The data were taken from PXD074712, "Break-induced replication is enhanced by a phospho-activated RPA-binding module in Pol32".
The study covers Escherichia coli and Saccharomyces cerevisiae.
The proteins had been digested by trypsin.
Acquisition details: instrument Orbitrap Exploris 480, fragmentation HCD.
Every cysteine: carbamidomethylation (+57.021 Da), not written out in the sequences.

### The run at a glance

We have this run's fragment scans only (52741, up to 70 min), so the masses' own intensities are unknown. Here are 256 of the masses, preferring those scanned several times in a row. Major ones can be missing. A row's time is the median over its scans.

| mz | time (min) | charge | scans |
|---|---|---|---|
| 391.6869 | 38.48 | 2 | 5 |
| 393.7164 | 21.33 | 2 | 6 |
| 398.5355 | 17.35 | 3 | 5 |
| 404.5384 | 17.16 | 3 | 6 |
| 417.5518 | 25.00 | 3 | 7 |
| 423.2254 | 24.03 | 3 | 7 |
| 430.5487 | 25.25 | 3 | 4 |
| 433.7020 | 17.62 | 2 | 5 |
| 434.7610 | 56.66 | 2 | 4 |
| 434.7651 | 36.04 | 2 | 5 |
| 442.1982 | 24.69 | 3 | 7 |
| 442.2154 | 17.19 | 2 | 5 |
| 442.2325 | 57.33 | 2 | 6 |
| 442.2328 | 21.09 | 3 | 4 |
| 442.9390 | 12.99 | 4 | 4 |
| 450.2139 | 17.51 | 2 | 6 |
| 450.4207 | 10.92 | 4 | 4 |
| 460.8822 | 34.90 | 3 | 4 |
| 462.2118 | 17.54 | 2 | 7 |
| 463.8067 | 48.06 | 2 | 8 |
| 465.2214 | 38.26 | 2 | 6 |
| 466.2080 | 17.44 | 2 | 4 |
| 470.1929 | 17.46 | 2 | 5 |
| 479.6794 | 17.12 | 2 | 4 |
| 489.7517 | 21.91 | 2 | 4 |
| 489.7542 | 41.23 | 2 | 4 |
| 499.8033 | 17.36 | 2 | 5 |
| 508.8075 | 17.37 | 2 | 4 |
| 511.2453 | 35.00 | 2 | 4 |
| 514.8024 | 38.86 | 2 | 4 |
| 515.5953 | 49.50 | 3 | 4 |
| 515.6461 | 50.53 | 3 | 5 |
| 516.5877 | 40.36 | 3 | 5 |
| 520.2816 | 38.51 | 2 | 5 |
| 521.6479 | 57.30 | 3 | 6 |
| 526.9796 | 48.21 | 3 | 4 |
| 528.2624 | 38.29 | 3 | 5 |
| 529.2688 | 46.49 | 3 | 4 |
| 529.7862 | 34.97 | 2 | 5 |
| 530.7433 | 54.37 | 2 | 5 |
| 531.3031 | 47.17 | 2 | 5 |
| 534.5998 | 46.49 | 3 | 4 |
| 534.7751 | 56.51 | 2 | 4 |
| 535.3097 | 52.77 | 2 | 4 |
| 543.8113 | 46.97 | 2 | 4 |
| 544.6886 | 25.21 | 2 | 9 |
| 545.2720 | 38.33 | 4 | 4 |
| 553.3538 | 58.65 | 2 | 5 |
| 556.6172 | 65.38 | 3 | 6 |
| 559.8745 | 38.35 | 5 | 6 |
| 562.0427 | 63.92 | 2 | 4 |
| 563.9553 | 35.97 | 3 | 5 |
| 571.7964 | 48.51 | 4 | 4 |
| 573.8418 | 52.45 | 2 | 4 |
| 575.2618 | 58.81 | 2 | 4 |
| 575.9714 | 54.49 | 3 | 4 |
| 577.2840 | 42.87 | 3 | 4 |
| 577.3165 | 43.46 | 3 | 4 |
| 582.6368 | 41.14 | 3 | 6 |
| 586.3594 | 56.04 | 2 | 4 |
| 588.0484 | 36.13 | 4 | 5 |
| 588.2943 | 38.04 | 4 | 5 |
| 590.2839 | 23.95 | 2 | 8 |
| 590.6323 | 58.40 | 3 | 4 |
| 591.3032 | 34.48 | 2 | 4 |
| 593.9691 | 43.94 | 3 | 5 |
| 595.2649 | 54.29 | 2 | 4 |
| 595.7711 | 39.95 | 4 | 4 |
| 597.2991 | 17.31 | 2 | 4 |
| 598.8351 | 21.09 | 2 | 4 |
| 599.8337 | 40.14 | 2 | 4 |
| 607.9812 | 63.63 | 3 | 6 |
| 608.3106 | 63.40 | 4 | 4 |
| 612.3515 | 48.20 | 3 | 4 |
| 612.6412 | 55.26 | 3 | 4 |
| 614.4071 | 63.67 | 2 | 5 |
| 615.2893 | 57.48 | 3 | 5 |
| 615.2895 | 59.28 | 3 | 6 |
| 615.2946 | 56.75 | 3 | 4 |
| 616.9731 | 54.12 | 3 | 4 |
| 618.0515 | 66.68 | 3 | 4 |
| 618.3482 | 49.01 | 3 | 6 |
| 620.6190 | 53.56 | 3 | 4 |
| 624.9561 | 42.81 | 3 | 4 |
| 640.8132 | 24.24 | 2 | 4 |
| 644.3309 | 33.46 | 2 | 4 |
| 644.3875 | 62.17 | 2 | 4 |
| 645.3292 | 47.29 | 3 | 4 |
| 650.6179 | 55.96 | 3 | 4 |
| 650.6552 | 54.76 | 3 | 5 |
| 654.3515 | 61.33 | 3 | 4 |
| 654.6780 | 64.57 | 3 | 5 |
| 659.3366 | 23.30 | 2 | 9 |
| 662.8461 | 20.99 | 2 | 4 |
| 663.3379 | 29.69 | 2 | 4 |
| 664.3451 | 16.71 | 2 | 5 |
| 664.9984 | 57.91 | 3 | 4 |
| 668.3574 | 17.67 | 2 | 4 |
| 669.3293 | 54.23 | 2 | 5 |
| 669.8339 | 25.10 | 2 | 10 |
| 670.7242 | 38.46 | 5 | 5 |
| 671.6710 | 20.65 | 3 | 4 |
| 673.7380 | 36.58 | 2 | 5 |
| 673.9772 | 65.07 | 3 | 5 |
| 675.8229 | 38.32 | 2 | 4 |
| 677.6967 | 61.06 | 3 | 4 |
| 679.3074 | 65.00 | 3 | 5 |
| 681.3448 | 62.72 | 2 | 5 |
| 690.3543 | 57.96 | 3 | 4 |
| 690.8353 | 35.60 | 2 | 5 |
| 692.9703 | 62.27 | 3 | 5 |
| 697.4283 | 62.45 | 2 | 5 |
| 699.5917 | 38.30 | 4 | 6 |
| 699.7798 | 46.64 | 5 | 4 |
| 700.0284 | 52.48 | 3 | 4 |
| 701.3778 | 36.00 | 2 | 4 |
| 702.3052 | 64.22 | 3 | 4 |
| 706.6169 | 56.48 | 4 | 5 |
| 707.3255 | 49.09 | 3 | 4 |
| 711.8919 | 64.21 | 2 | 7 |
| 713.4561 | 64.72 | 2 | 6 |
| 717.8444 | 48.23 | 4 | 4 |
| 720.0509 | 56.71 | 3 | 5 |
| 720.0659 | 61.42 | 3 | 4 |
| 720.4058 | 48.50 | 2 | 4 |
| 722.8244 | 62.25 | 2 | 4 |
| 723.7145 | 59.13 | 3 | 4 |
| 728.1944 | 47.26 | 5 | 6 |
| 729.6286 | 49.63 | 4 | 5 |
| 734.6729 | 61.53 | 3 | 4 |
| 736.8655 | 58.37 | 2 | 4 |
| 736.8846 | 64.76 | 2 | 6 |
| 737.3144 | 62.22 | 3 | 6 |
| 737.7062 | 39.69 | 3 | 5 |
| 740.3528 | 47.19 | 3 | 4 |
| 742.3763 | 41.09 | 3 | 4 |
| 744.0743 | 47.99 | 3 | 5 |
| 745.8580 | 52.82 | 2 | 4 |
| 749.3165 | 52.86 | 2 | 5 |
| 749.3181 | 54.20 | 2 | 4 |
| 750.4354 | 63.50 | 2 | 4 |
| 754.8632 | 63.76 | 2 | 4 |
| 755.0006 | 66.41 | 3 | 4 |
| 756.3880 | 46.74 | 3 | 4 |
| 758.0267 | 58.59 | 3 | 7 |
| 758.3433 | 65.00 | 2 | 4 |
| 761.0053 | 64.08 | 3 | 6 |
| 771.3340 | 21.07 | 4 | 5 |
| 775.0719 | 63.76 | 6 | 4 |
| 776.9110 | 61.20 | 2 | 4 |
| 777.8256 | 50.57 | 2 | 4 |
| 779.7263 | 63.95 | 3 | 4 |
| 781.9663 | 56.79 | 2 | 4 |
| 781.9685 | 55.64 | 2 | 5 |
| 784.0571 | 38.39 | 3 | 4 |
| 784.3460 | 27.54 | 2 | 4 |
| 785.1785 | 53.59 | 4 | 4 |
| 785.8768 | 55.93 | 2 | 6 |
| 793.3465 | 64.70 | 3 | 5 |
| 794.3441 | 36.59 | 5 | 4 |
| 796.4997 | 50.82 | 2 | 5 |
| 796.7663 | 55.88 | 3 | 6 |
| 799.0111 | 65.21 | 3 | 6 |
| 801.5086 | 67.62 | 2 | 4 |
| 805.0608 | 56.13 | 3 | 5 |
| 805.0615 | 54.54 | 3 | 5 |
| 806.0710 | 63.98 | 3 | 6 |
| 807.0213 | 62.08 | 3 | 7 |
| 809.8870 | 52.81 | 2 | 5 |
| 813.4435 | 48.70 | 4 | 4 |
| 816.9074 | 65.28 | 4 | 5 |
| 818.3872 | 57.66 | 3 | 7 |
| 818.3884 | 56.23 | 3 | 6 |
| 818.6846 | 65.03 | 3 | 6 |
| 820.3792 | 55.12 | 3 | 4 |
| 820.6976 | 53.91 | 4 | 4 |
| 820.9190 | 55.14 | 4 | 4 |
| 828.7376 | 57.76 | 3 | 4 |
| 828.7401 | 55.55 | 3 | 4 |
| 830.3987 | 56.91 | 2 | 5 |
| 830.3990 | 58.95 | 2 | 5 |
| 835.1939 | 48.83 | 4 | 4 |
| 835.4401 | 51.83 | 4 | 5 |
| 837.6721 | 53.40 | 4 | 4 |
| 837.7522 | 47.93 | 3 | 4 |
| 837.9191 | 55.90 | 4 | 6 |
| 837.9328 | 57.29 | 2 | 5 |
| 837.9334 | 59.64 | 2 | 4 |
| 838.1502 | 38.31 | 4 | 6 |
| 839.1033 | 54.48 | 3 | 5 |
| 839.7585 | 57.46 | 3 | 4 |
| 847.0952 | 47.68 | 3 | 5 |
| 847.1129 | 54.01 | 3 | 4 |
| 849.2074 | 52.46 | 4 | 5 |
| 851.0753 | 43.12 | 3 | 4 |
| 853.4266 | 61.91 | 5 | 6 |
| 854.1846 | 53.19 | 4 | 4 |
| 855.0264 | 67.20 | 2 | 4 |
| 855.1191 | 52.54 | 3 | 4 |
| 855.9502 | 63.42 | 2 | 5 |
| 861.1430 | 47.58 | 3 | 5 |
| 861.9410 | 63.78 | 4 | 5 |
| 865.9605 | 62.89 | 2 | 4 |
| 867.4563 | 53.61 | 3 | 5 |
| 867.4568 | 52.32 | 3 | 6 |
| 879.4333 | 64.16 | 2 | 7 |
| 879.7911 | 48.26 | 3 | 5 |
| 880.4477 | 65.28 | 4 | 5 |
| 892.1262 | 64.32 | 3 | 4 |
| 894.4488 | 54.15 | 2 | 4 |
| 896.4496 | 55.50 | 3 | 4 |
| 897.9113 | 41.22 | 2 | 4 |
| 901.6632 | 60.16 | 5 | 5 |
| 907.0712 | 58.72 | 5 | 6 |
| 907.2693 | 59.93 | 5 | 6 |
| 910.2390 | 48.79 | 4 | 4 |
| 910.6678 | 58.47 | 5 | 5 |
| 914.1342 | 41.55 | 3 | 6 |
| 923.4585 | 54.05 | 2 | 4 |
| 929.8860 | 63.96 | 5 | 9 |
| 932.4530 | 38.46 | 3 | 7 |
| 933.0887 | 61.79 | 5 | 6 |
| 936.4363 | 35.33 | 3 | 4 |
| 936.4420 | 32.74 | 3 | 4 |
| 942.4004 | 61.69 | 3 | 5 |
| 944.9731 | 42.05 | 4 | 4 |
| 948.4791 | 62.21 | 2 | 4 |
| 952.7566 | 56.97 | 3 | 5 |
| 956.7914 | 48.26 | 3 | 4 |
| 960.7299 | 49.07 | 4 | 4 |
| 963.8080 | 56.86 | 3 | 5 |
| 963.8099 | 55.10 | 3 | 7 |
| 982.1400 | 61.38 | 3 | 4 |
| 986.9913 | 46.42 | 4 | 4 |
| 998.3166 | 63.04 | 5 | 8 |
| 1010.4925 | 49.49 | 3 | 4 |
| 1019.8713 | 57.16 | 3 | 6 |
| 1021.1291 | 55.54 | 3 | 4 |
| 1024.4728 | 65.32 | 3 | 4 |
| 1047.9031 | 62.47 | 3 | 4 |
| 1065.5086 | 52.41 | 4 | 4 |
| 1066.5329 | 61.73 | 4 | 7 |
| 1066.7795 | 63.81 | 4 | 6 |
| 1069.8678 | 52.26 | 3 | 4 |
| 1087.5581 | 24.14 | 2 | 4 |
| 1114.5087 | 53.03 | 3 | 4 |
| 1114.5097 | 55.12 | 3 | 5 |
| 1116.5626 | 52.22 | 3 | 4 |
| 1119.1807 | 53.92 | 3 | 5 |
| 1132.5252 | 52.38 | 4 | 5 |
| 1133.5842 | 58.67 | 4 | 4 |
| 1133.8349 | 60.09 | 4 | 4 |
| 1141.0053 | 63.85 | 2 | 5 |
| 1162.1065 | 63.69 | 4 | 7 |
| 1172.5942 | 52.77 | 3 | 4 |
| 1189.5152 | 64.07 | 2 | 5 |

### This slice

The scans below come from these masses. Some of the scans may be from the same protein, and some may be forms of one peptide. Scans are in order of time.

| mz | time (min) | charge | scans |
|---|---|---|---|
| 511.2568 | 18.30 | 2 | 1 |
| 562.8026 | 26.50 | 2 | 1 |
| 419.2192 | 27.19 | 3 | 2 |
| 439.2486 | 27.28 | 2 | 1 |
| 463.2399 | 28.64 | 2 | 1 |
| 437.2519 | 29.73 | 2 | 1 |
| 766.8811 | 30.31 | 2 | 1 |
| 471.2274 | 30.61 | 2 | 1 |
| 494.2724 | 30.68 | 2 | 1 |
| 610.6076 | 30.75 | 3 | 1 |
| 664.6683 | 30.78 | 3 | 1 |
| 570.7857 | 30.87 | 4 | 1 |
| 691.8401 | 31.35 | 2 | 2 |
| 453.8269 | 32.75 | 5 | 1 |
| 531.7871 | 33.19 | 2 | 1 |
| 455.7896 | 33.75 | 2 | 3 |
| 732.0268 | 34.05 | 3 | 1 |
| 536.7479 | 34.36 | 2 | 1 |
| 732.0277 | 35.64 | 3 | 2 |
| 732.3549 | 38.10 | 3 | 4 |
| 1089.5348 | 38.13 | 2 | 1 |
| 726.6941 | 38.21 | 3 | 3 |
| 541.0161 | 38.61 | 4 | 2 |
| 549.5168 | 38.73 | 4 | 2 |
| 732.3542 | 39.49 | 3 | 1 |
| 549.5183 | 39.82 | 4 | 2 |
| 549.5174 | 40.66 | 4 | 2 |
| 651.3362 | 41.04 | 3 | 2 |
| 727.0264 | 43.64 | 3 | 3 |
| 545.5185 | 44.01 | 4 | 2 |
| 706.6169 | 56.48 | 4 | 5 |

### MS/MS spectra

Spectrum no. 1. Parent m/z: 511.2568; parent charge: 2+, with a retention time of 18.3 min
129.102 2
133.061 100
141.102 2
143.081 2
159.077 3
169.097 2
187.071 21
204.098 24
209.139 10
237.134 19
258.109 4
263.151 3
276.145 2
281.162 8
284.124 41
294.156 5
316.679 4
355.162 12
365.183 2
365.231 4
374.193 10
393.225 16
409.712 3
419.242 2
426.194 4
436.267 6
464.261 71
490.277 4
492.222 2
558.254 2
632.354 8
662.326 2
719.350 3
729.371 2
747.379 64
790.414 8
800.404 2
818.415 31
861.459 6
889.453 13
Candidate: HVGVAPADAAN (prob. 0.99)
Protein: UDP-N-acetylmuramate--L-alanyl-gamma-D-glutamyl-meso-2,6-diaminoheptandioate ligase (mpl, P37773)
Peaks accounted for: 133.061 [y1] | 204.098 [y2] | 558.254 [y6] | 237.134 [b2] | 294.156 [b3] | 393.225 [b4] | 464.261 [b5] | 281.162 [b6²⁺] | 632.354 [b7] | 316.679 [b7²⁺] | 747.379 [b8] | 374.193 [b8²⁺] | 818.415 [b9] | 409.712 [b9²⁺] | 889.453 [b10] | 187.071 [y2-NH3] | 258.109 [y3-NH3] | 276.145 [b3-H2O] | 729.371 [b8-H2O] | 800.404 [b9-H2O] | 209.139 [a2] | 365.231 [a4] | 436.267 [a5] | 861.459 [a10] | 141.102 [internal-AP-CO] | 143.081 [internal-AA] | 169.097 [internal-AP] | 284.124 [internal-PAD] | 355.162 [internal-APAD]

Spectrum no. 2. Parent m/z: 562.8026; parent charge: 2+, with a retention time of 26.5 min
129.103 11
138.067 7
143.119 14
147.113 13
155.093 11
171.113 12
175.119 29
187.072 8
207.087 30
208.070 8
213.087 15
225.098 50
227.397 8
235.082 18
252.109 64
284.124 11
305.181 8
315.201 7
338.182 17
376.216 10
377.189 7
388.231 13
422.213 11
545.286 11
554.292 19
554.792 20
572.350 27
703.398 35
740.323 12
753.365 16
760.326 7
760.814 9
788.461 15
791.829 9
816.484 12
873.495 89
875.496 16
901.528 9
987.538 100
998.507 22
Candidate: HNGLMAIAAAR (prob. 0.99)
Protein: UDP-N-acetylmuramate--L-alanyl-gamma-D-glutamyl-meso-2,6-diaminoheptandioate ligase (mpl, P37773)
Peaks accounted for: 175.119 [y1] | 388.231 [y4] | 572.350 [y6] | 703.398 [y7] | 873.495 [y9] | 987.538 [y10] | 252.109 [b2] | 422.213 [b4] | 235.082 [b2-NH3] | 554.292 [parent-NH3²⁺] | 143.119 [internal-GL-CO] | 171.113 [internal-GL] | 554.792 [parent-NH3²⁺ isotope]

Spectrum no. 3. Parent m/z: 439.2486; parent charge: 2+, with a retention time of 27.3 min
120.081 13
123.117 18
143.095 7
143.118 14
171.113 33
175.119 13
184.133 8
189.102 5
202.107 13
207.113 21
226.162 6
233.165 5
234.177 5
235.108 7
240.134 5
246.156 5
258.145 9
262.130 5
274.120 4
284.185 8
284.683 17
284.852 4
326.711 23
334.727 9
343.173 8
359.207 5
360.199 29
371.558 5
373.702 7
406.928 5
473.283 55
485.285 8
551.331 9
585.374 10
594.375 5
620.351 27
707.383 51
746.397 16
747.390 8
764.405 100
Candidate: LGSFINAR (prob. 0.99)
Protein: UDP-N-acetylmuramate--L-alanyl-gamma-D-glutamyl-meso-2,6-diaminoheptandioate ligase (mpl, P37773)
Peaks accounted for: 175.119 [y1] | 246.156 [y2] | 360.199 [y3] | 473.283 [y4] | 620.351 [y5] | 707.383 [y6] | 764.405 [y7] | 171.113 [b2] | 258.145 [b3] | 343.173 [y3-NH3] | 746.397 [y7-H2O] | 373.702 [y7-H2O²⁺] | 240.134 [b3-H2O] | 143.118 [a2] | 207.113 [internal-SF-CO] | 235.108 [internal-SF] | 120.081 [imm F]

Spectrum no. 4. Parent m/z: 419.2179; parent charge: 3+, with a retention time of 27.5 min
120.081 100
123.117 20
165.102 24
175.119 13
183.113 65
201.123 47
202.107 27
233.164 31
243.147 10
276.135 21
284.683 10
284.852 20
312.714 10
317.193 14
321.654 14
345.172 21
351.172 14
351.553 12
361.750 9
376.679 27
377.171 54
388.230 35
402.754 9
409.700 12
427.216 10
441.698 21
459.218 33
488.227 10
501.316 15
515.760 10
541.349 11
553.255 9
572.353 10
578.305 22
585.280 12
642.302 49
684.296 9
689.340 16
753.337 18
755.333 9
Relative to scan 2, this peptide measures about 131.04 Da heavier. Recurring here: scan 2's y1, y4 and y6. Moved by the same mass: that scan's b4 to 553.255 (b5 here).
Candidate: MHNGLMAIAAAR (prob. 0.90)
Protein: UDP-N-acetylmuramate--L-alanyl-gamma-D-glutamyl-meso-2,6-diaminoheptandioate ligase (mpl, P37773)
Peaks accounted for: 175.119 [y1] | 317.193 [y3] | 388.230 [y4] | 501.316 [y5] | 572.353 [y6] | 553.255 [b5] | 684.296 [b6] | 755.333 [b7]

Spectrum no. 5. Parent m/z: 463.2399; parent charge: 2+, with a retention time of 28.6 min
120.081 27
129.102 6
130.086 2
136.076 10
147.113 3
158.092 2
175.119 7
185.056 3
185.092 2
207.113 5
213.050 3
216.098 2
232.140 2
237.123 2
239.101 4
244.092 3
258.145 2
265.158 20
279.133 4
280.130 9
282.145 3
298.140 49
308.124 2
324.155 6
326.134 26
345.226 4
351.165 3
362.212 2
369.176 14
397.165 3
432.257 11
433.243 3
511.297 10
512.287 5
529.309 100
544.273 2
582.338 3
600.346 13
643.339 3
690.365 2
Candidate: D[Dehydrated]DLAPSLGR (prob. 0.45) / DD[Dehydrated]LAPSLGR (prob. 0.45)
Protein: UDP-N-acetylmuramate--L-alanyl-gamma-D-glutamyl-meso-2,6-diaminoheptandioate ligase (mpl, P37773)
Fragments explained for the first candidate: 175.119 [y1] | 232.140 [y2] | 345.226 [y3] | 432.257 [y4] | 529.309 [y5] | 265.158 [y5²⁺] | 600.346 [y6] | 213.050 [b2] | 326.134 [b3] | 158.092 [y1-NH3] | 511.297 [y5-H2O] | 512.287 [y5-NH3] | 582.338 [y6-H2O] | 308.124 [b3-H2O] | 185.056 [a2] | 298.140 [a3] | 185.092 [internal-PS] | 258.145 [internal-SLG]

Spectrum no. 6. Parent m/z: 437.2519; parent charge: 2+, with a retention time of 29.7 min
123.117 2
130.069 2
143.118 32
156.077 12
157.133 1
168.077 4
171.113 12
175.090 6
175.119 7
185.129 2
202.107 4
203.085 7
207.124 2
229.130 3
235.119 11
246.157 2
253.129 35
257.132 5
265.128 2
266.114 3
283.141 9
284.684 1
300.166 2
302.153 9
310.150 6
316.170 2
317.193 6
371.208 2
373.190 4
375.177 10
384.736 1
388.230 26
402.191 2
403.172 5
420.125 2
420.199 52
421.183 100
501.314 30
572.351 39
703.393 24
Relative to scan 2, this peptide measures about 251.10 Da lighter. Recurring here: that scan's y1, y4, y6 and y7. Shifted by that mass: that scan's b4 to 171.113 (b2 here).
Candidate: GLMAIAAAR (prob. 0.99)
Protein: UDP-N-acetylmuramate--L-alanyl-gamma-D-glutamyl-meso-2,6-diaminoheptandioate ligase (mpl, P37773)
Peaks accounted for: 175.119 [y1] | 246.157 [y2] | 317.193 [y3] | 388.230 [y4] | 501.314 [y5] | 572.351 [y6] | 703.393 [y7] | 171.113 [b2] | 302.153 [b3] | 373.190 [b4] | 229.130 [y2-NH3] | 300.166 [y3-NH3] | 371.208 [y4-NH3] | 143.118 [a2] | 157.133 [internal-AI-CO] | 175.090 [internal-MA-CO] | 185.129 [internal-AI] | 203.085 [internal-MA] | 316.170 [internal-LMA]

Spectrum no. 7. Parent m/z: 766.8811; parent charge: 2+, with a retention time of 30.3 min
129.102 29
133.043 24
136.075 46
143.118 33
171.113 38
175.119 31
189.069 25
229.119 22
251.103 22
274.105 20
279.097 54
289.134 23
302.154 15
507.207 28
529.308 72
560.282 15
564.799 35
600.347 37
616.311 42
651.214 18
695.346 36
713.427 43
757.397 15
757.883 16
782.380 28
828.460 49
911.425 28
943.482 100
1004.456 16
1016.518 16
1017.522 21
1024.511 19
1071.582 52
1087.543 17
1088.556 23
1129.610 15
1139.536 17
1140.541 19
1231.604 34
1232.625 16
Candidate: MGICKDDLAPSLGR (prob. 0.99)
Protein: UDP-N-acetylmuramate--L-alanyl-gamma-D-glutamyl-meso-2,6-diaminoheptandioate ligase (mpl, P37773)
Peaks accounted for: 175.119 [y1] | 529.308 [y5] | 600.347 [y6] | 713.427 [y7] | 828.460 [y8] | 943.482 [y9] | 1071.582 [y10] | 1231.604 [y11] | 616.311 [y11²⁺] | 189.069 [b2] | 302.154 [b3] | 1004.456 [b9] | 757.883 [parent-H2O²⁺] | 143.118 [internal-GI-CO] | 171.113 [internal-GI] | 229.119 [internal-DL] | 289.134 [internal-CK] | 133.043 [imm C(cam)]

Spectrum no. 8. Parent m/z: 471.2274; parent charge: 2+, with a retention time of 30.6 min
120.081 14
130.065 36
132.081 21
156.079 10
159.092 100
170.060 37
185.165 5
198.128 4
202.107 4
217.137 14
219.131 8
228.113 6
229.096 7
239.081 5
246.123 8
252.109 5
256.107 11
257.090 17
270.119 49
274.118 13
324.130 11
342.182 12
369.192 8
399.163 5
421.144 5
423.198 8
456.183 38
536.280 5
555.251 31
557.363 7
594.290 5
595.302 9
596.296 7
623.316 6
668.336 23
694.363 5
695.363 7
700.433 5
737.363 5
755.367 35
Candidate: WSLVGEHN (prob. 0.99)
Protein: UDP-N-acetylmuramate--L-alanyl-gamma-D-glutamyl-meso-2,6-diaminoheptandioate ligase (mpl, P37773)
Peaks accounted for: 270.119 [y2] | 399.163 [y3] | 456.183 [y4] | 555.251 [y5] | 668.336 [y6] | 755.367 [y7] | 274.118 [b2] | 252.109 [y2-H2O] | 737.363 [y7-H2O] | 256.107 [b2-H2O] | 369.192 [b3-H2O] | 246.123 [a2] | 324.130 [internal-GEH] | 423.198 [internal-VGEH] | 159.092 [imm W]

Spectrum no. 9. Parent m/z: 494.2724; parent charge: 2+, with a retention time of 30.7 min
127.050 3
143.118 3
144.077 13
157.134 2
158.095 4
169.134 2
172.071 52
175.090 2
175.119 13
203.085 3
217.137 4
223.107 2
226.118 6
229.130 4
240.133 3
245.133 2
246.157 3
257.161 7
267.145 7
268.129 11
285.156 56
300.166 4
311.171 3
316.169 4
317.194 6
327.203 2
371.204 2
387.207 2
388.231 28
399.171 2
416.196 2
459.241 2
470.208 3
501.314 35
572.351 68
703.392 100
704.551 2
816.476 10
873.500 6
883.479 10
Relative to scan 6, the neutral mass is about 114.04 Da heavier. Recurring here: that scan's y1, y2, y3, y4, y5, y6 and y7. Shifted by that mass: scan 6's b2 to 285.156 (b3 here), b3 to 416.196 (b4 here).
Candidate: NGLMAIAAAR (prob. 0.99)
Protein: UDP-N-acetylmuramate--L-alanyl-gamma-D-glutamyl-meso-2,6-diaminoheptandioate ligase (mpl, P37773)
Peaks accounted for: 175.119 [y1] | 246.157 [y2] | 317.194 [y3] | 388.231 [y4] | 501.314 [y5] | 572.351 [y6] | 703.392 [y7] | 816.476 [y8] | 873.500 [y9] | 172.071 [b2] | 285.156 [b3] | 416.196 [b4] | 158.095 [y1-NH3] | 229.130 [y2-NH3] | 300.166 [y3-NH3] | 371.204 [y4-NH3] | 267.145 [b3-H2O] | 268.129 [b3-NH3] | 399.171 [b4-NH3] | 470.208 [b5-NH3] | 144.077 [a2] | 257.161 [a3] | 175.090 [internal-MA-CO] | 203.085 [internal-MA] | 217.137 [internal-LM-CO] | 245.133 [internal-LM] | 316.169 [internal-LMA] | 327.203 [internal-AIAA] | 387.207 [internal-MAIA]

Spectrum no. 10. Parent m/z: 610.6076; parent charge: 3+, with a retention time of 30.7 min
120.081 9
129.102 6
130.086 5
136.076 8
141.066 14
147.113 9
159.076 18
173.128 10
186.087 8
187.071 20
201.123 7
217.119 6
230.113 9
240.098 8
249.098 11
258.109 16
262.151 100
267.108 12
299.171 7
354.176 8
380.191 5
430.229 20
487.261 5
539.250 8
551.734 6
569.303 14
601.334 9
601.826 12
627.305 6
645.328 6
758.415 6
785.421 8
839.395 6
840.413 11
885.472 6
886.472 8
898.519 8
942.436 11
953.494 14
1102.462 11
Candidate: GEANGVTVYDDFAHHPT (prob. 0.85) / none of these (prob. 0.15)
Protein: UDP-N-acetylmuramate--L-alanyl-gamma-D-glutamyl-meso-2,6-diaminoheptandioate ligase (mpl, P37773)
Peaks accounted for: 217.119 [y2] | 354.176 [y3] | 1102.462 [y9] | 551.734 [y9²⁺] | 187.071 [b2] | 258.109 [b3] | 240.098 [b3-H2O] | 159.076 [a2] | 230.113 [a3] | 120.081 [imm F] | 136.076 [imm Y]

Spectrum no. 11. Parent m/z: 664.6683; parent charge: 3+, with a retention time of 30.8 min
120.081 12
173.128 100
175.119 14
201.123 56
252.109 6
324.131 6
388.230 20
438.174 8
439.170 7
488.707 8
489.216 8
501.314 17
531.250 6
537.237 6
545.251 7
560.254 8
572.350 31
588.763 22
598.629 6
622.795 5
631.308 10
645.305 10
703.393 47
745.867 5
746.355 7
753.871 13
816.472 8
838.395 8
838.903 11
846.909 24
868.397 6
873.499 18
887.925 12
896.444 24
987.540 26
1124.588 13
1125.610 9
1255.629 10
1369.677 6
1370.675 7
Against scan 4, the neutral mass is about 736.35 Da heavier. The peaks in common include that scan's y1, y4, y5 and y6.
Candidate: SLVGEHNMHNGLMAIAAAR (prob. 0.99)
Protein: UDP-N-acetylmuramate--L-alanyl-gamma-D-glutamyl-meso-2,6-diaminoheptandioate ligase (mpl, P37773)
Peaks accounted for: 175.119 [y1] | 388.230 [y4] | 501.314 [y5] | 572.350 [y6] | 703.393 [y7] | 816.472 [y8] | 873.499 [y9] | 987.540 [y10] | 1124.588 [y11] | 1255.629 [y12] | 1369.677 [y13] | 753.871 [y14²⁺] | 846.909 [y16²⁺] | 896.444 [y17²⁺] | 201.123 [b2] | 868.397 [b8] | 560.254 [b10²⁺] | 588.763 [b11²⁺] | 645.305 [b12²⁺] | 746.355 [b14²⁺] | 838.395 [b16²⁺] | 887.925 [y17-NH3²⁺] | 173.128 [a2] | 252.109 [internal-HN] | 324.131 [internal-GEH] | 438.174 [internal-GEHN] | 838.903 [b16²⁺ isotope] | 1370.675 [y13 isotope]

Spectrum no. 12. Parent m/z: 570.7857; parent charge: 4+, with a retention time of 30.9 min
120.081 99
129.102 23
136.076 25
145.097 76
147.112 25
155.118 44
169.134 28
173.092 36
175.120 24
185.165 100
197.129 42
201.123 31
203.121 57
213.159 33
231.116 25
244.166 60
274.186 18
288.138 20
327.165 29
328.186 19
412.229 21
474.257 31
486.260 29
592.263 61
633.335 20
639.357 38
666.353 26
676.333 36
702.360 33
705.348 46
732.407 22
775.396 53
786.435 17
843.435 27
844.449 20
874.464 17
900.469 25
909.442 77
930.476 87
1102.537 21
Candidate: TAQPGDHILVM[Oxidation]SNGGFGGIHQK (prob. 0.85) / none of these (prob. 0.15)
Protein: UDP-N-acetylmuramate--L-alanyl-gamma-D-glutamyl-meso-2,6-diaminoheptandioate ligase (mpl, P37773)
Peaks accounted for: 147.112 [y1] | 412.229 [y3] | 639.357 [y6] | 786.435 [y7] | 843.435 [y8] | 900.469 [y9] | 173.092 [b2] | 129.102 [y1-H2O] | 145.097 [a2] | 633.335 [internal-PGDHIL] | 120.081 [imm F]

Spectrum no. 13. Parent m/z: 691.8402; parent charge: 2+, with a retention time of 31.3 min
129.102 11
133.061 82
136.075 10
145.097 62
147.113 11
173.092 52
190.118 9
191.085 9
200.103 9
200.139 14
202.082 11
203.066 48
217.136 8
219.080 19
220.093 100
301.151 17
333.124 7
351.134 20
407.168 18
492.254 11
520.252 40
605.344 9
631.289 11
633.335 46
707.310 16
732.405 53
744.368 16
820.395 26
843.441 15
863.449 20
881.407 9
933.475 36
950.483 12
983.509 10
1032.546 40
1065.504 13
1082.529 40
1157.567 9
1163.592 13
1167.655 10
Candidate: TAQPGDHILVMSN (prob. 0.99)
Protein: UDP-N-acetylmuramate--L-alanyl-gamma-D-glutamyl-meso-2,6-diaminoheptandioate ligase (mpl, P37773)
Peaks accounted for: 133.061 [y1] | 220.093 [y2] | 351.134 [y3] | 1082.529 [y10] | 173.092 [b2] | 301.151 [b3] | 707.310 [b7] | 820.395 [b8] | 933.475 [b9] | 1032.546 [b10] | 1163.592 [b11] | 202.082 [y2-H2O] | 203.066 [y2-NH3] | 333.124 [y3-H2O] | 1065.504 [y10-NH3] | 145.097 [a2] | 191.085 [internal-MS-CO] | 200.103 [internal-AQ] | 219.080 [internal-MS] | 407.168 [internal-PGDH] | 520.252 [internal-PGDHI] | 633.335 [internal-PGDHIL]

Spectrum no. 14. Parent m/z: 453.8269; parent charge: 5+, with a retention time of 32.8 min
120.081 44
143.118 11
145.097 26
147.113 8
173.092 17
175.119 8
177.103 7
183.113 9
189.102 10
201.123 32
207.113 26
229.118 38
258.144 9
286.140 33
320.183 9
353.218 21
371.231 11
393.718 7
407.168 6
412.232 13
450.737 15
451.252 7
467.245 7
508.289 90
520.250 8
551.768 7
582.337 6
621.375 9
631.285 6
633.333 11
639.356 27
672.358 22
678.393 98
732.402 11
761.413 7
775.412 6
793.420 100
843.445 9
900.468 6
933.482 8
Against scan 12, the neutral mass is about 15.02 Da lighter. Shared peaks include that scan's b2, y1, y3, y6, y8 and y9.
Candidate: TAQPGDHILVMSN[Deamidated]GGFGGIHQK (prob. 0.90)
Protein: UDP-N-acetylmuramate--L-alanyl-gamma-D-glutamyl-meso-2,6-diaminoheptandioate ligase (mpl, P37773)
Peaks accounted for: 147.113 [y1] | 412.232 [y3] | 582.337 [y5] | 639.356 [y6] | 320.183 [y6²⁺] | 393.718 [y7²⁺] | 843.445 [y8] | 900.468 [y9] | 450.737 [y9²⁺] | 551.768 [y11²⁺] | 173.092 [b2] | 933.482 [b9] | 467.245 [b9²⁺] | 258.144 [y2-NH3] | 508.289 [y4-NH3] | 145.097 [a2] | 407.168 [internal-PGDH] | 520.250 [internal-PGDHI] | 633.333 [internal-PGDHIL] | 120.081 [imm F]

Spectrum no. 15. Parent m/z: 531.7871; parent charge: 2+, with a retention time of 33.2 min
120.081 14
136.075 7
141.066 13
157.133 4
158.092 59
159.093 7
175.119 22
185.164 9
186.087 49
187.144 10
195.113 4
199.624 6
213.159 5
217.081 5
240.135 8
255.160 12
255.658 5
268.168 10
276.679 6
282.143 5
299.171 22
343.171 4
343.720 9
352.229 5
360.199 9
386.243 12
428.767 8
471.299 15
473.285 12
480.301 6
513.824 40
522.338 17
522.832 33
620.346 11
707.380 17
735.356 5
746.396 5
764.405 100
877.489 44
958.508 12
Against scan 3, the neutral mass is about 185.08 Da heavier. The peaks in common include that scan's y1, y3, y4, y5, y6 and y7.
Candidate: NALGSFINAR (prob. 0.99)
Protein: UDP-N-acetylmuramate--L-alanyl-gamma-D-glutamyl-meso-2,6-diaminoheptandioate ligase (mpl, P37773)
Peaks accounted for: 175.119 [y1] | 360.199 [y3] | 473.285 [y4] | 620.346 [y5] | 707.380 [y6] | 764.405 [y7] | 877.489 [y8] | 186.087 [b2] | 299.171 [b3] | 343.171 [y3-NH3] | 746.396 [y7-H2O] | 282.143 [b3-NH3] | 158.092 [a2] | 120.081 [imm F]

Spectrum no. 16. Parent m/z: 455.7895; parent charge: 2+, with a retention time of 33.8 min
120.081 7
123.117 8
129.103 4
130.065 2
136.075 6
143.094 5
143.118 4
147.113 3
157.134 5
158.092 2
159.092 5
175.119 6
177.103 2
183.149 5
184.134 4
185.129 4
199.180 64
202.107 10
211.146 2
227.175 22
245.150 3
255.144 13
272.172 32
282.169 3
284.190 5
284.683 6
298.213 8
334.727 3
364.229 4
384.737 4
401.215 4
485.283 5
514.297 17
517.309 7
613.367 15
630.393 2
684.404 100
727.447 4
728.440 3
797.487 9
Candidate: IIAVLEPR (prob. 0.99)
Protein: UDP-N-acetylmuramate--L-alanyl-gamma-D-glutamyl-meso-2,6-diaminoheptandioate ligase (mpl, P37773)
Peaks accounted for: 175.119 [y1] | 272.172 [y2] | 401.215 [y3] | 514.297 [y4] | 613.367 [y5] | 684.404 [y6] | 797.487 [y7] | 227.175 [b2] | 298.213 [b3] | 158.092 [y1-NH3] | 255.144 [y2-NH3] | 199.180 [a2] | 157.134 [internal-IA-CO] | 185.129 [internal-IA]

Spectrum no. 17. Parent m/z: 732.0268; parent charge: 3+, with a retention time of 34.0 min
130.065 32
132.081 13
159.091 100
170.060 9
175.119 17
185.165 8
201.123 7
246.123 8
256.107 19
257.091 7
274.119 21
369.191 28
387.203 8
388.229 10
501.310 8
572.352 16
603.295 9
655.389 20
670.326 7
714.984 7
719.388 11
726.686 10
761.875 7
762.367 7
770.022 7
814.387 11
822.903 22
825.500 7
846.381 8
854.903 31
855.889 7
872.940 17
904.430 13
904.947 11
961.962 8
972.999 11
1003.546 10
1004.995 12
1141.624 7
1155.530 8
Against scan 11, the neutral mass is about 202.08 Da heavier. Recurring here: scan 11's y1, y4, y5 and y6. Moved by the same mass, divided by the ion's charge: scan 11's y14²⁺ to 854.903 (y16²⁺ here).
Candidate: WSLVGEHNMHNGLM[Oxidation]AIAAAR (prob. 0.98)
Protein: UDP-N-acetylmuramate--L-alanyl-gamma-D-glutamyl-meso-2,6-diaminoheptandioate ligase (mpl, P37773)
Peaks accounted for: 175.119 [y1] | 388.229 [y4] | 501.310 [y5] | 572.352 [y6] | 719.388 [y7] | 1003.546 [y10] | 761.875 [y14²⁺] | 854.903 [y16²⁺] | 904.430 [y17²⁺] | 603.295 [y17³⁺] | 274.119 [b2] | 387.203 [b3] | 655.389 [y7-CH4SO] | 825.500 [y9-CH4SO] | 822.903 [y16-CH4SO²⁺] | 846.381 [y16-NH3²⁺] | 256.107 [b2-H2O] | 369.191 [b3-H2O] | 246.123 [a2] | 201.123 [internal-SL] | 159.091 [imm W]

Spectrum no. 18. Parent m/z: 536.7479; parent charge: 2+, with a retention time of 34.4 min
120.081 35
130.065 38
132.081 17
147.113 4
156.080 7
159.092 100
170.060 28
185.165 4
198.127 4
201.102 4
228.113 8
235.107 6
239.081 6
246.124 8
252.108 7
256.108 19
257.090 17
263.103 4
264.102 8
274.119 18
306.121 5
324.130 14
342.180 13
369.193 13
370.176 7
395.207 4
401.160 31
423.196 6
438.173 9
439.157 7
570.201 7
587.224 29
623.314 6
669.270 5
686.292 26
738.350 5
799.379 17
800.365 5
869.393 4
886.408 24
Against scan 8, this peptide measures about 131.04 Da heavier. Recurring here: that scan's b2. Moved by the same mass: scan 8's y2 to 401.160 (y3 here), y4 to 587.224 (y5 here), y5 to 686.292 (y6 here), y6 to 799.379 (y7 here), y7 to 886.408 (y8 here).
Candidate: WSLVGEHNM (prob. 0.99)
Protein: UDP-N-acetylmuramate--L-alanyl-gamma-D-glutamyl-meso-2,6-diaminoheptandioate ligase (mpl, P37773)
Peaks accounted for: 264.102 [y2] | 401.160 [y3] | 587.224 [y5] | 686.292 [y6] | 799.379 [y7] | 886.408 [y8] | 274.119 [b2] | 257.090 [y4-NH3²⁺] | 570.201 [y5-NH3] | 669.270 [y6-NH3] | 256.108 [b2-H2O] | 369.193 [b3-H2O] | 246.124 [a2] | 252.108 [internal-HN] | 306.121 [internal-GEH-H2O] | 324.130 [internal-GEH] | 423.196 [internal-VGEH] | 438.173 [internal-GEHN] | 159.092 [imm W]

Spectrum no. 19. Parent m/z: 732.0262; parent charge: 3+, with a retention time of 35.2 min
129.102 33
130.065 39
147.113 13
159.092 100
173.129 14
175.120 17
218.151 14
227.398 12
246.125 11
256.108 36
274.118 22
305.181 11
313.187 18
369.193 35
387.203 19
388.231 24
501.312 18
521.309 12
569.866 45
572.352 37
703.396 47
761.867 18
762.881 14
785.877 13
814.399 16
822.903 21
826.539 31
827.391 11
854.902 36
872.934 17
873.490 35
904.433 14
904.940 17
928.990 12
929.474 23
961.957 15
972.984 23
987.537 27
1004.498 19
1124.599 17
The same precursor as scan 17. A modification may sit on another residue here, which would move the fragments between the two sites. The peaks in common include that scan's b3, y1, y4, y5, y6, y14²⁺, y16²⁺ and y17²⁺.
Candidate: WSLVGEHNM[Oxidation]HNGLMAIAAAR (prob. 0.99)
Protein: UDP-N-acetylmuramate--L-alanyl-gamma-D-glutamyl-meso-2,6-diaminoheptandioate ligase (mpl, P37773)
Peaks accounted for: 175.120 [y1] | 388.231 [y4] | 501.312 [y5] | 572.352 [y6] | 703.396 [y7] | 873.490 [y9] | 987.537 [y10] | 1124.599 [y11] | 761.867 [y14²⁺] | 854.902 [y16²⁺] | 904.433 [y17²⁺] | 1004.498 [y19²⁺] | 274.118 [b2] | 387.203 [b3] | 822.903 [y16-CH4SO²⁺] | 256.108 [b2-H2O] | 369.193 [b3-H2O] | 246.125 [a2] | 159.092 [imm W] | 904.940 [y17²⁺ isotope]

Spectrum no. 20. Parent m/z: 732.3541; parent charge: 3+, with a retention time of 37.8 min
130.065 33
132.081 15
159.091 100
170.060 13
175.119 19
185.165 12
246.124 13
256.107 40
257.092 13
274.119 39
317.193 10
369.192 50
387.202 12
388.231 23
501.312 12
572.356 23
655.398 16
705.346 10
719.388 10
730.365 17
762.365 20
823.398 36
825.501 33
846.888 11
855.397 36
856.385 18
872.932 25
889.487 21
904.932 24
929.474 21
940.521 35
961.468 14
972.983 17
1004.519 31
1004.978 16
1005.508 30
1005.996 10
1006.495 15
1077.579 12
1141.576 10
Against scan 17, the neutral mass is about 0.98 Da heavier. Shared peaks include scan 17's b2, b3, y1, y4, y5, y6 and y7. Moved by the same mass, divided by the ion's charge: scan 17's y10 to 1004.519, y14²⁺ to 762.365, y16²⁺ to 855.397, y17²⁺ to 904.932.
Candidate: WSLVGEHNMHN[Deamidated]GLM[Oxidation]AIAAAR (prob. 0.99)
Protein: UDP-N-acetylmuramate--L-alanyl-gamma-D-glutamyl-meso-2,6-diaminoheptandioate ligase (mpl, P37773)
Peaks accounted for: 175.119 [y1] | 317.193 [y3] | 388.231 [y4] | 501.312 [y5] | 572.356 [y6] | 719.388 [y7] | 889.487 [y9] | 1004.519 [y10] | 1141.576 [y11] | 762.365 [y14²⁺] | 855.397 [y16²⁺] | 904.932 [y17²⁺] | 961.468 [y18²⁺] | 274.119 [b2] | 387.202 [b3] | 940.521 [y10-CH4SO] | 1077.579 [y11-CH4SO] | 730.365 [y14-CH4SO²⁺] | 823.398 [y16-CH4SO²⁺] | 846.888 [y16-NH3²⁺] | 872.932 [y17-CH4SO²⁺] | 929.474 [y18-CH4SO²⁺] | 256.107 [b2-H2O] | 369.192 [b3-H2O] | 246.124 [a2] | 159.091 [imm W]

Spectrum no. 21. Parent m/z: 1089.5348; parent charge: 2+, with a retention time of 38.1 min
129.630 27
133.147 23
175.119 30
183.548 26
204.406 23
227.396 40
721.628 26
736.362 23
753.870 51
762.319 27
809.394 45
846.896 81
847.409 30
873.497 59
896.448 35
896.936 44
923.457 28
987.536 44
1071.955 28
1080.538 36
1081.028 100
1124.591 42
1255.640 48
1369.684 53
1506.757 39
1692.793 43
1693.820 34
Compared with scan 19, this peptide measures about 16.00 Da lighter. Shared peaks include that scan's y1, y9, y10 and y11. Shifted by that mass, divided by the ion's charge: that scan's y14²⁺ to 753.870, y16²⁺ to 846.896, y17²⁺ to 896.448.
Candidate: WSLVGEHNMHNGLMAIAAAR (prob. 0.90)
Protein: UDP-N-acetylmuramate--L-alanyl-gamma-D-glutamyl-meso-2,6-diaminoheptandioate ligase (mpl, P37773)
Peaks accounted for: 175.119 [y1] | 873.497 [y9] | 987.536 [y10] | 1124.591 [y11] | 1255.640 [y12] | 1369.684 [y13] | 1506.757 [y14] | 753.870 [y14²⁺] | 1692.793 [y16] | 846.896 [y16²⁺] | 896.448 [y17²⁺] | 809.394 [b7] | 1080.538 [parent-H2O²⁺] | 1081.028 [parent-NH3²⁺]

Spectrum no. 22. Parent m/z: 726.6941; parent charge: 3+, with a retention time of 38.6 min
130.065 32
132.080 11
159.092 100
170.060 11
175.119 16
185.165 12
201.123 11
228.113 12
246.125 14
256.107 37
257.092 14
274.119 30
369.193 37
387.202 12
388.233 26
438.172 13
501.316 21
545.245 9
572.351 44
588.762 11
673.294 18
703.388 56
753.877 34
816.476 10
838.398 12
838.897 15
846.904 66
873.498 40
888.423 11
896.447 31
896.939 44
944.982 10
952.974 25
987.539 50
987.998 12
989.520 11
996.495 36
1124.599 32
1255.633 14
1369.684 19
The same neutral mass as scan 21, at another charge and at about the same time. The peaks in common include scan 21's y9, y10, y11, y12, y13, y14²⁺, y16²⁺ and y17²⁺.
Candidate: WSLVGEHNMHNGLMAIAAAR (prob. 0.99)
Protein: UDP-N-acetylmuramate--L-alanyl-gamma-D-glutamyl-meso-2,6-diaminoheptandioate ligase (mpl, P37773)
Peaks accounted for: 175.119 [y1] | 388.233 [y4] | 501.316 [y5] | 572.351 [y6] | 703.388 [y7] | 816.476 [y8] | 873.498 [y9] | 987.539 [y10] | 1124.599 [y11] | 1255.633 [y12] | 1369.684 [y13] | 753.877 [y14²⁺] | 846.904 [y16²⁺] | 896.447 [y17²⁺] | 952.974 [y18²⁺] | 996.495 [y19²⁺] | 274.119 [b2] | 387.202 [b3] | 838.398 [y16-NH3²⁺] | 987.998 [y19-NH3²⁺] | 256.107 [b2-H2O] | 369.193 [b3-H2O] | 673.294 [b12-NH3²⁺] | 246.125 [a2] | 201.123 [internal-SL] | 438.172 [internal-GEHN] | 159.092 [imm W] | 838.897 [y16-NH3²⁺ isotope]

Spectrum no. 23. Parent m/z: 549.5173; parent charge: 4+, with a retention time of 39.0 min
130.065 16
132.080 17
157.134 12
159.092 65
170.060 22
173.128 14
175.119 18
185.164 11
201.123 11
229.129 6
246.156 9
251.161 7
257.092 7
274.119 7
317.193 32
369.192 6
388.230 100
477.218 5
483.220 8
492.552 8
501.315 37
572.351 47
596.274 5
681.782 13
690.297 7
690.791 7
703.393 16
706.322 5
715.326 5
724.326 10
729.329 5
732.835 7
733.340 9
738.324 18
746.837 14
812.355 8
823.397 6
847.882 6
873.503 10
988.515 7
The same neutral mass as scan 20, at another charge. A modification may sit on another residue here, which would move the fragments between the two sites. Shared peaks include scan 20's b2, y1, y3, y4, y5 and y6.
Candidate: WSLVGEHNM[Oxidation]HN[Deamidated]GLMAIAAAR (prob. 0.90) / WSLVGEHN[Deamidated]M[Oxidation]HNGLMAIAAAR (prob. 0.05)
Protein: UDP-N-acetylmuramate--L-alanyl-gamma-D-glutamyl-meso-2,6-diaminoheptandioate ligase (mpl, P37773)
Fragments explained for the first candidate: 175.119 [y1] | 246.156 [y2] | 317.193 [y3] | 388.230 [y4] | 501.315 [y5] | 251.161 [y5²⁺] | 572.351 [y6] | 703.393 [y7] | 873.503 [y9] | 274.119 [b2] | 690.297 [b12²⁺] | 746.837 [b13²⁺] | 812.355 [b14²⁺] | 847.882 [b15²⁺] | 229.129 [y2-NH3] | 369.192 [b3-H2O] | 681.782 [b12-NH3²⁺] | 738.324 [b13-NH3²⁺] | 173.128 [internal-SL-CO] | 201.123 [internal-SL] | 159.092 [imm W]

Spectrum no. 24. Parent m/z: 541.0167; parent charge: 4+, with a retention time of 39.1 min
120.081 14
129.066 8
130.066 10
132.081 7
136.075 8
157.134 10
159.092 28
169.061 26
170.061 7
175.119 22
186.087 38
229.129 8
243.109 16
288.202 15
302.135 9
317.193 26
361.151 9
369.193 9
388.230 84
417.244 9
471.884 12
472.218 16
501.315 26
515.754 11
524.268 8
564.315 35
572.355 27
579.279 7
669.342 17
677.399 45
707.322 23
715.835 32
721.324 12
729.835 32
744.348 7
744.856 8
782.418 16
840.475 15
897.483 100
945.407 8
Candidate: WSLVGEHN[Ammonia-loss]MHNGLMAIAAAR (prob. 0.20) / WSLVGEHNMHN[Ammonia-loss]GLMAIAAAR (prob. 0.20) / none of these (prob. 0.60)
Protein: UDP-N-acetylmuramate--L-alanyl-gamma-D-glutamyl-meso-2,6-diaminoheptandioate ligase (mpl, P37773), if the peptide is right
Fragments explained for the first candidate: 175.119 [y1] | 317.193 [y3] | 388.230 [y4] | 501.315 [y5] | 572.355 [y6] | 729.835 [b13²⁺] | 229.129 [y2-NH3] | 369.193 [b3-H2O] | 721.324 [b13-NH3²⁺] | 159.092 [imm W]

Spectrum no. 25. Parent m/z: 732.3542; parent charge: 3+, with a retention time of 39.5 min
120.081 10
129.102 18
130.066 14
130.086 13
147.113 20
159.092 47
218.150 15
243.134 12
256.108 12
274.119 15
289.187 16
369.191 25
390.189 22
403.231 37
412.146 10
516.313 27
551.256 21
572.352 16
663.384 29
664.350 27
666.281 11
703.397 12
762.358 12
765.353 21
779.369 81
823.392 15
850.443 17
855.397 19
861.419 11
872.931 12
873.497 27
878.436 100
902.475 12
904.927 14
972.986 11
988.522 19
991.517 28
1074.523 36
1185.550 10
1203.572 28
The same precursor as scan 20, but 2 min later. A modification may sit on another residue here, which would move the fragments between the two sites. The peaks in common include that scan's b2, y6, y14²⁺, y16²⁺ and y17²⁺.
Candidate: WSLVGEHNM[Oxidation]HN[Deamidated]GLMAIAAAR (prob. 0.90)
Protein: UDP-N-acetylmuramate--L-alanyl-gamma-D-glutamyl-meso-2,6-diaminoheptandioate ligase (mpl, P37773)
Peaks accounted for: 572.352 [y6] | 703.397 [y7] | 873.497 [y9] | 988.522 [y10] | 762.358 [y14²⁺] | 855.397 [y16²⁺] | 904.927 [y17²⁺] | 274.119 [b2] | 823.392 [y16-CH4SO²⁺] | 872.931 [y17-CH4SO²⁺] | 256.108 [b2-H2O] | 369.191 [b3-H2O] | 159.092 [imm W]

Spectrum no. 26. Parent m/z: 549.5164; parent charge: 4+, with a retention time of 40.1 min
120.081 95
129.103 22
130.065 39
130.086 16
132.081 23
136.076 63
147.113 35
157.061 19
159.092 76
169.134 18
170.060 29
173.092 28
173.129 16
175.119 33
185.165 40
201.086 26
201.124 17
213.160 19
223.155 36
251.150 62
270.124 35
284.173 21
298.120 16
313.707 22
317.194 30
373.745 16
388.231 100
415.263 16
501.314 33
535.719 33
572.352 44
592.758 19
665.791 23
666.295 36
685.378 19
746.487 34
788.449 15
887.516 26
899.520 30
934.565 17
Candidate: WSLVGEHNMHN[Deamidated]GLM[Oxidation]AIAAAR (prob. 0.45) / WSLVGEHNM[Oxidation]HN[Deamidated]GLMAIAAAR (prob. 0.20) / WSLVGEHN[Deamidated]MHNGLM[Oxidation]AIAAAR (prob. 0.10) / none of these (prob. 0.25)
Protein: UDP-N-acetylmuramate--L-alanyl-gamma-D-glutamyl-meso-2,6-diaminoheptandioate ligase (mpl, P37773), if the peptide is right
Fragments explained for the first candidate: 175.119 [y1] | 317.194 [y3] | 388.231 [y4] | 501.314 [y5] | 572.352 [y6] | 159.092 [imm W]

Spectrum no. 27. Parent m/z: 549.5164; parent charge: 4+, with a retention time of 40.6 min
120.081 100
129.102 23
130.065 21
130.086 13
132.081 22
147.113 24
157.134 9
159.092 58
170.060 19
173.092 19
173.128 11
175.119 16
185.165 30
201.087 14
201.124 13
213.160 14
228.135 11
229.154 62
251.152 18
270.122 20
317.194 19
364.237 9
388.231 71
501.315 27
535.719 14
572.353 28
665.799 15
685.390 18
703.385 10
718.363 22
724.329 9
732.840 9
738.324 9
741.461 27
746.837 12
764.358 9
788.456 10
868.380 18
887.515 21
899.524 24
Same precursor as scan 23, but 2 min later. The peaks in common include scan 23's b13²⁺, y1, y3, y4, y5 and y6.
Candidate: WSLVGEHNM[Oxidation]HN[Deamidated]GLMAIAAAR (prob. 0.70) / WSLVGEHN[Deamidated]M[Oxidation]HNGLMAIAAAR (prob. 0.15) / none of these (prob. 0.15)
Protein: UDP-N-acetylmuramate--L-alanyl-gamma-D-glutamyl-meso-2,6-diaminoheptandioate ligase (mpl, P37773)
Fragments explained for the first candidate: 175.119 [y1] | 317.194 [y3] | 388.231 [y4] | 501.315 [y5] | 572.353 [y6] | 746.837 [b13²⁺] | 738.324 [b13-NH3²⁺] | 159.092 [imm W]

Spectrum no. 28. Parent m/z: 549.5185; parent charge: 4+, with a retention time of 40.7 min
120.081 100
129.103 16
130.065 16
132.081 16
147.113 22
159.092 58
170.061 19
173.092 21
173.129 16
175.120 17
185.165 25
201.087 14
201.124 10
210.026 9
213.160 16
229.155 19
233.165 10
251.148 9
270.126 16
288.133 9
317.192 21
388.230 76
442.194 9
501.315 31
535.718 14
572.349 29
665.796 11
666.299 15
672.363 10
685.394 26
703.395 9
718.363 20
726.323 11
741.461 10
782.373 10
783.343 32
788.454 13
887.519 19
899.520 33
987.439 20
The same neutral mass as scan 20, at another charge, but 3 min later. A modification may sit on another residue here, which would move the fragments between the two sites. Shared peaks include that scan's y1, y3, y4, y5 and y6.
Candidate: WSLVGEHNM[Oxidation]HN[Deamidated]GLMAIAAAR (prob. 0.75) / WSLVGEHN[Deamidated]M[Oxidation]HNGLMAIAAAR (prob. 0.15)
Protein: UDP-N-acetylmuramate--L-alanyl-gamma-D-glutamyl-meso-2,6-diaminoheptandioate ligase (mpl, P37773)
Fragments explained for the first candidate: 175.120 [y1] | 317.192 [y3] | 388.230 [y4] | 501.315 [y5] | 572.349 [y6] | 703.395 [y7] | 159.092 [imm W]

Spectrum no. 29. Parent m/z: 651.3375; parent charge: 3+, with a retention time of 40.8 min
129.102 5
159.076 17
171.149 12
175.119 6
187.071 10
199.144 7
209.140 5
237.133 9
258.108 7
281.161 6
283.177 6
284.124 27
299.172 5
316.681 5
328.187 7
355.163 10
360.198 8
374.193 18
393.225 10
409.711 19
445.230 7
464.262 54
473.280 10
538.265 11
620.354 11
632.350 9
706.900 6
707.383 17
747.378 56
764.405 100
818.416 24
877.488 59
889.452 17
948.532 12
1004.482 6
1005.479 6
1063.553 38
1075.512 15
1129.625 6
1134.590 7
Against scan 15, this peptide measures about 889.43 Da heavier. Recurring here: that scan's y1, y3, y4, y5, y6, y7 and y8. Shifted by that mass: scan 15's b2 to 1075.512 (b12 here).
Candidate: HVGVAPADAAN[Deamidated]ALGSFINAR (prob. 0.99)
Protein: UDP-N-acetylmuramate--L-alanyl-gamma-D-glutamyl-meso-2,6-diaminoheptandioate ligase (mpl, P37773)
Peaks accounted for: 175.119 [y1] | 360.198 [y3] | 473.280 [y4] | 620.354 [y5] | 707.383 [y6] | 764.405 [y7] | 877.488 [y8] | 948.532 [y9] | 1063.553 [y10] | 1134.590 [y11] | 237.133 [b2] | 393.225 [b4] | 464.262 [b5] | 281.161 [b6²⁺] | 632.350 [b7] | 316.681 [b7²⁺] | 747.378 [b8] | 374.193 [b8²⁺] | 818.416 [b9] | 409.711 [b9²⁺] | 889.452 [b10] | 445.230 [b10²⁺] | 1004.482 [b11] | 1075.512 [b12] | 538.265 [b12²⁺] | 209.140 [a2] | 159.076 [internal-AD-CO] | 187.071 [internal-AD] | 258.108 [internal-ADA] | 284.124 [internal-PAD] | 299.172 [internal-INA] | 355.163 [internal-APAD] | 1005.479 [b11 isotope]

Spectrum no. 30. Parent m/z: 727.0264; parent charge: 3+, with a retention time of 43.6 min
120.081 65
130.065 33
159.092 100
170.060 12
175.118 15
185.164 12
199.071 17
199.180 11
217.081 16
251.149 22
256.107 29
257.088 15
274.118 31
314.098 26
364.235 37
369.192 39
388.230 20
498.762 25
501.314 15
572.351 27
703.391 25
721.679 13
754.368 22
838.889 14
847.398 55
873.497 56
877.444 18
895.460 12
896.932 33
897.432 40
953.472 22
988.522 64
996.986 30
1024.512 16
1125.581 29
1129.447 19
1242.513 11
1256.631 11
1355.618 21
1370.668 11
Compared with scan 22, the neutral mass is about 1.00 Da heavier. The peaks in common include scan 22's b2, y1, y4, y5, y6, y7 and y9. Moved by the same mass, divided by the ion's charge: scan 22's y10 to 988.522, y11 to 1125.581, y12 to 1256.631, y13 to 1370.668, y14²⁺ to 754.368.
Candidate: WSLVGEHNMHN[Deamidated]GLMAIAAAR (prob. 0.90)
Protein: UDP-N-acetylmuramate--L-alanyl-gamma-D-glutamyl-meso-2,6-diaminoheptandioate ligase (mpl, P37773)
Peaks accounted for: 175.118 [y1] | 388.230 [y4] | 501.314 [y5] | 572.351 [y6] | 703.391 [y7] | 873.497 [y9] | 988.522 [y10] | 1125.581 [y11] | 1256.631 [y12] | 1370.668 [y13] | 754.368 [y14²⁺] | 847.398 [y16²⁺] | 896.932 [y17²⁺] | 953.472 [y18²⁺] | 996.986 [y19²⁺] | 274.118 [b2] | 838.889 [y16-NH3²⁺] | 256.107 [b2-H2O] | 369.192 [b3-H2O] | 159.092 [imm W] | 897.432 [y17²⁺ isotope]

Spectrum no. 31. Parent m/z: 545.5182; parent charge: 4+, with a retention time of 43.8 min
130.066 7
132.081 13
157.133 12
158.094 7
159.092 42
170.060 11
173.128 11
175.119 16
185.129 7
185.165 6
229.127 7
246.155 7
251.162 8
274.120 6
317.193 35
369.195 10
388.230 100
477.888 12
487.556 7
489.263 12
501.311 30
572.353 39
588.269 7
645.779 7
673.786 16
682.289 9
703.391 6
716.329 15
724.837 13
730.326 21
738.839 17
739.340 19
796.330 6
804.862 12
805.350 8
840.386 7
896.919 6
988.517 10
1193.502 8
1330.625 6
Same neutral mass as scan 30, in a different charge state and at about the same time. Shared peaks include that scan's b2, y1, y4, y5, y6, y7, y10 and y17²⁺.
Candidate: WSLVGEHNMHN[Deamidated]GLMAIAAAR (prob. 0.90)
Protein: UDP-N-acetylmuramate--L-alanyl-gamma-D-glutamyl-meso-2,6-diaminoheptandioate ligase (mpl, P37773)
Peaks accounted for: 175.119 [y1] | 246.155 [y2] | 317.193 [y3] | 388.230 [y4] | 501.311 [y5] | 251.162 [y5²⁺] | 572.353 [y6] | 703.391 [y7] | 988.517 [y10] | 896.919 [y17²⁺] | 274.120 [b2] | 682.289 [b12²⁺] | 738.839 [b13²⁺] | 158.094 [y1-NH3] | 229.127 [y2-NH3] | 369.195 [b3-H2O] | 673.786 [b12-NH3²⁺] | 730.326 [b13-NH3²⁺] | 157.133 [internal-AI-CO] | 185.129 [internal-AI] | 159.092 [imm W] | 739.340 [b13²⁺ isotope]

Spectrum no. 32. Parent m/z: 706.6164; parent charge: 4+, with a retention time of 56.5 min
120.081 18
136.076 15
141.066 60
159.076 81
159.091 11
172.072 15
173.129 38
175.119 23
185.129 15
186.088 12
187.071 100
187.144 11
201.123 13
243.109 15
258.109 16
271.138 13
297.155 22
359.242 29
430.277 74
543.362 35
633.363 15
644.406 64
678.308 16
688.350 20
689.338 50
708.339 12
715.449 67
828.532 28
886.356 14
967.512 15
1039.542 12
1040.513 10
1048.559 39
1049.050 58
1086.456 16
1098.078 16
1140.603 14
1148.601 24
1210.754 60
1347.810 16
Against scan 10, the neutral mass is about 993.64 Da heavier. Recurring here: that scan's b2 and b3. Shifted by that mass, divided by the ion's charge: scan 10's y2 to 1210.754 (y12 here), y3 to 1347.810 (y13 here), y9²⁺ to 1048.559 (y19²⁺ here).
Candidate: GEANGVTVYDDFAHHPTAILATLAALR (prob. 0.99)
Protein: UDP-N-acetylmuramate--L-alanyl-gamma-D-glutamyl-meso-2,6-diaminoheptandioate ligase (mpl, P37773)
Peaks accounted for: 175.119 [y1] | 359.242 [y3] | 430.277 [y4] | 543.362 [y5] | 644.406 [y6] | 715.449 [y7] | 828.532 [y8] | 1210.754 [y12] | 1347.810 [y13] | 1048.559 [y19²⁺] | 1098.078 [y20²⁺] | 1148.601 [y21²⁺] | 187.071 [b2] | 258.109 [b3] | 1039.542 [y19-H2O²⁺] | 159.076 [a2] | 172.072 [internal-NG] | 173.129 [internal-VT-CO] | 185.129 [internal-AI] | 186.088 [internal-AN] | 201.123 [internal-VT] | 243.109 [internal-ANG] | 271.138 [internal-NGV] | 120.081 [imm F] | 136.076 [imm Y]

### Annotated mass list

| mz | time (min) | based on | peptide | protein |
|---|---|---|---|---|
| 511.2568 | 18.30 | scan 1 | HVGVAPADAAN | mpl |
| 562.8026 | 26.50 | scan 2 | HNGLMAIAAAR | mpl |
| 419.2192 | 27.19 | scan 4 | MHNGLMAIAAAR | mpl |
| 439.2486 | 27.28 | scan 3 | LGSFINAR | mpl |
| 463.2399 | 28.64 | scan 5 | D[Dehydrated]DLAPSLGR (site uncertain) | mpl |
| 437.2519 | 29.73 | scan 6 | GLMAIAAAR | mpl |
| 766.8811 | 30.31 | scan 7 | MGICKDDLAPSLGR | mpl |
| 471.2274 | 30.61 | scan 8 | WSLVGEHN | mpl |
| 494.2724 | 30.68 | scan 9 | NGLMAIAAAR | mpl |
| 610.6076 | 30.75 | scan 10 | GEANGVTVYDDFAHHPT | mpl |
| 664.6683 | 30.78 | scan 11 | SLVGEHNMHNGLMAIAAAR | mpl |
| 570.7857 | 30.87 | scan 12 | TAQPGDHILVM[Oxidation]SNGGFGGIHQK | mpl |
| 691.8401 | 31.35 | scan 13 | TAQPGDHILVMSN | mpl |
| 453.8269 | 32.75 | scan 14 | TAQPGDHILVMSN[Deamidated]GGFGGIHQK | mpl |
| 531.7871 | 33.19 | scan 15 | NALGSFINAR | mpl |
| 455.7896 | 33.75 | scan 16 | IIAVLEPR | mpl |
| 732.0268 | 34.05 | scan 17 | WSLVGEHNMHNGLM[Oxidation]AIAAAR | mpl |
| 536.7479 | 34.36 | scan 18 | WSLVGEHNM | mpl |
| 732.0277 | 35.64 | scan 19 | WSLVGEHNM[Oxidation]HNGLMAIAAAR | mpl |
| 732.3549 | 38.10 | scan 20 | WSLVGEHNMHN[Deamidated]GLM[Oxidation]AIAAAR | mpl |
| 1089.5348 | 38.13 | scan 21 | WSLVGEHNMHNGLMAIAAAR | mpl |
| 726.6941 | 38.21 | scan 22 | WSLVGEHNMHNGLMAIAAAR | mpl |
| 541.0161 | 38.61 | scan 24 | WSLVGEHN[Ammonia-loss]MHNGLMAIAAAR (only a guess) | mpl, if the peptide is right |
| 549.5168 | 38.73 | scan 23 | WSLVGEHNM[Oxidation]HN[Deamidated]GLMAIAAAR (site uncertain) | mpl |
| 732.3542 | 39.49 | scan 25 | WSLVGEHNM[Oxidation]HN[Deamidated]GLMAIAAAR | mpl |
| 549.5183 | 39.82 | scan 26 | WSLVGEHNMHN[Deamidated]GLM[Oxidation]AIAAAR (only a guess) | mpl, if the peptide is right |
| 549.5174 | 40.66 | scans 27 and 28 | WSLVGEHNM[Oxidation]HN[Deamidated]GLMAIAAAR (uncertain) | mpl |
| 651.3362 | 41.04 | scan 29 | HVGVAPADAAN[Deamidated]ALGSFINAR | mpl |
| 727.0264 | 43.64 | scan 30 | WSLVGEHNMHN[Deamidated]GLMAIAAAR | mpl |
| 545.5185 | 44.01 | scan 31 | WSLVGEHNMHN[Deamidated]GLMAIAAAR | mpl |
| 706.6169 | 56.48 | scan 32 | GEANGVTVYDDFAHHPTAILATLAALR | mpl |

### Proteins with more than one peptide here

- Scans 1, 2, 3, 4, 5, 6, 7, 8, 9, 10, 11, 12, 13, 14, 15, 16, 17, 18, 19, 20, 21, 22, 23, 25, 27, 28, 29, 30, 31 and 32: 19 peptides of UDP-N-acetylmuramate--L-alanyl-gamma-D-glutamyl-meso-2,6-diaminoheptandioate ligase (mpl, P37773). These scans cover residues 273-312, 319-345, 354-361, 367-380 and 423-444 of its 457 residues. Scans 24 and 26 may belong here too.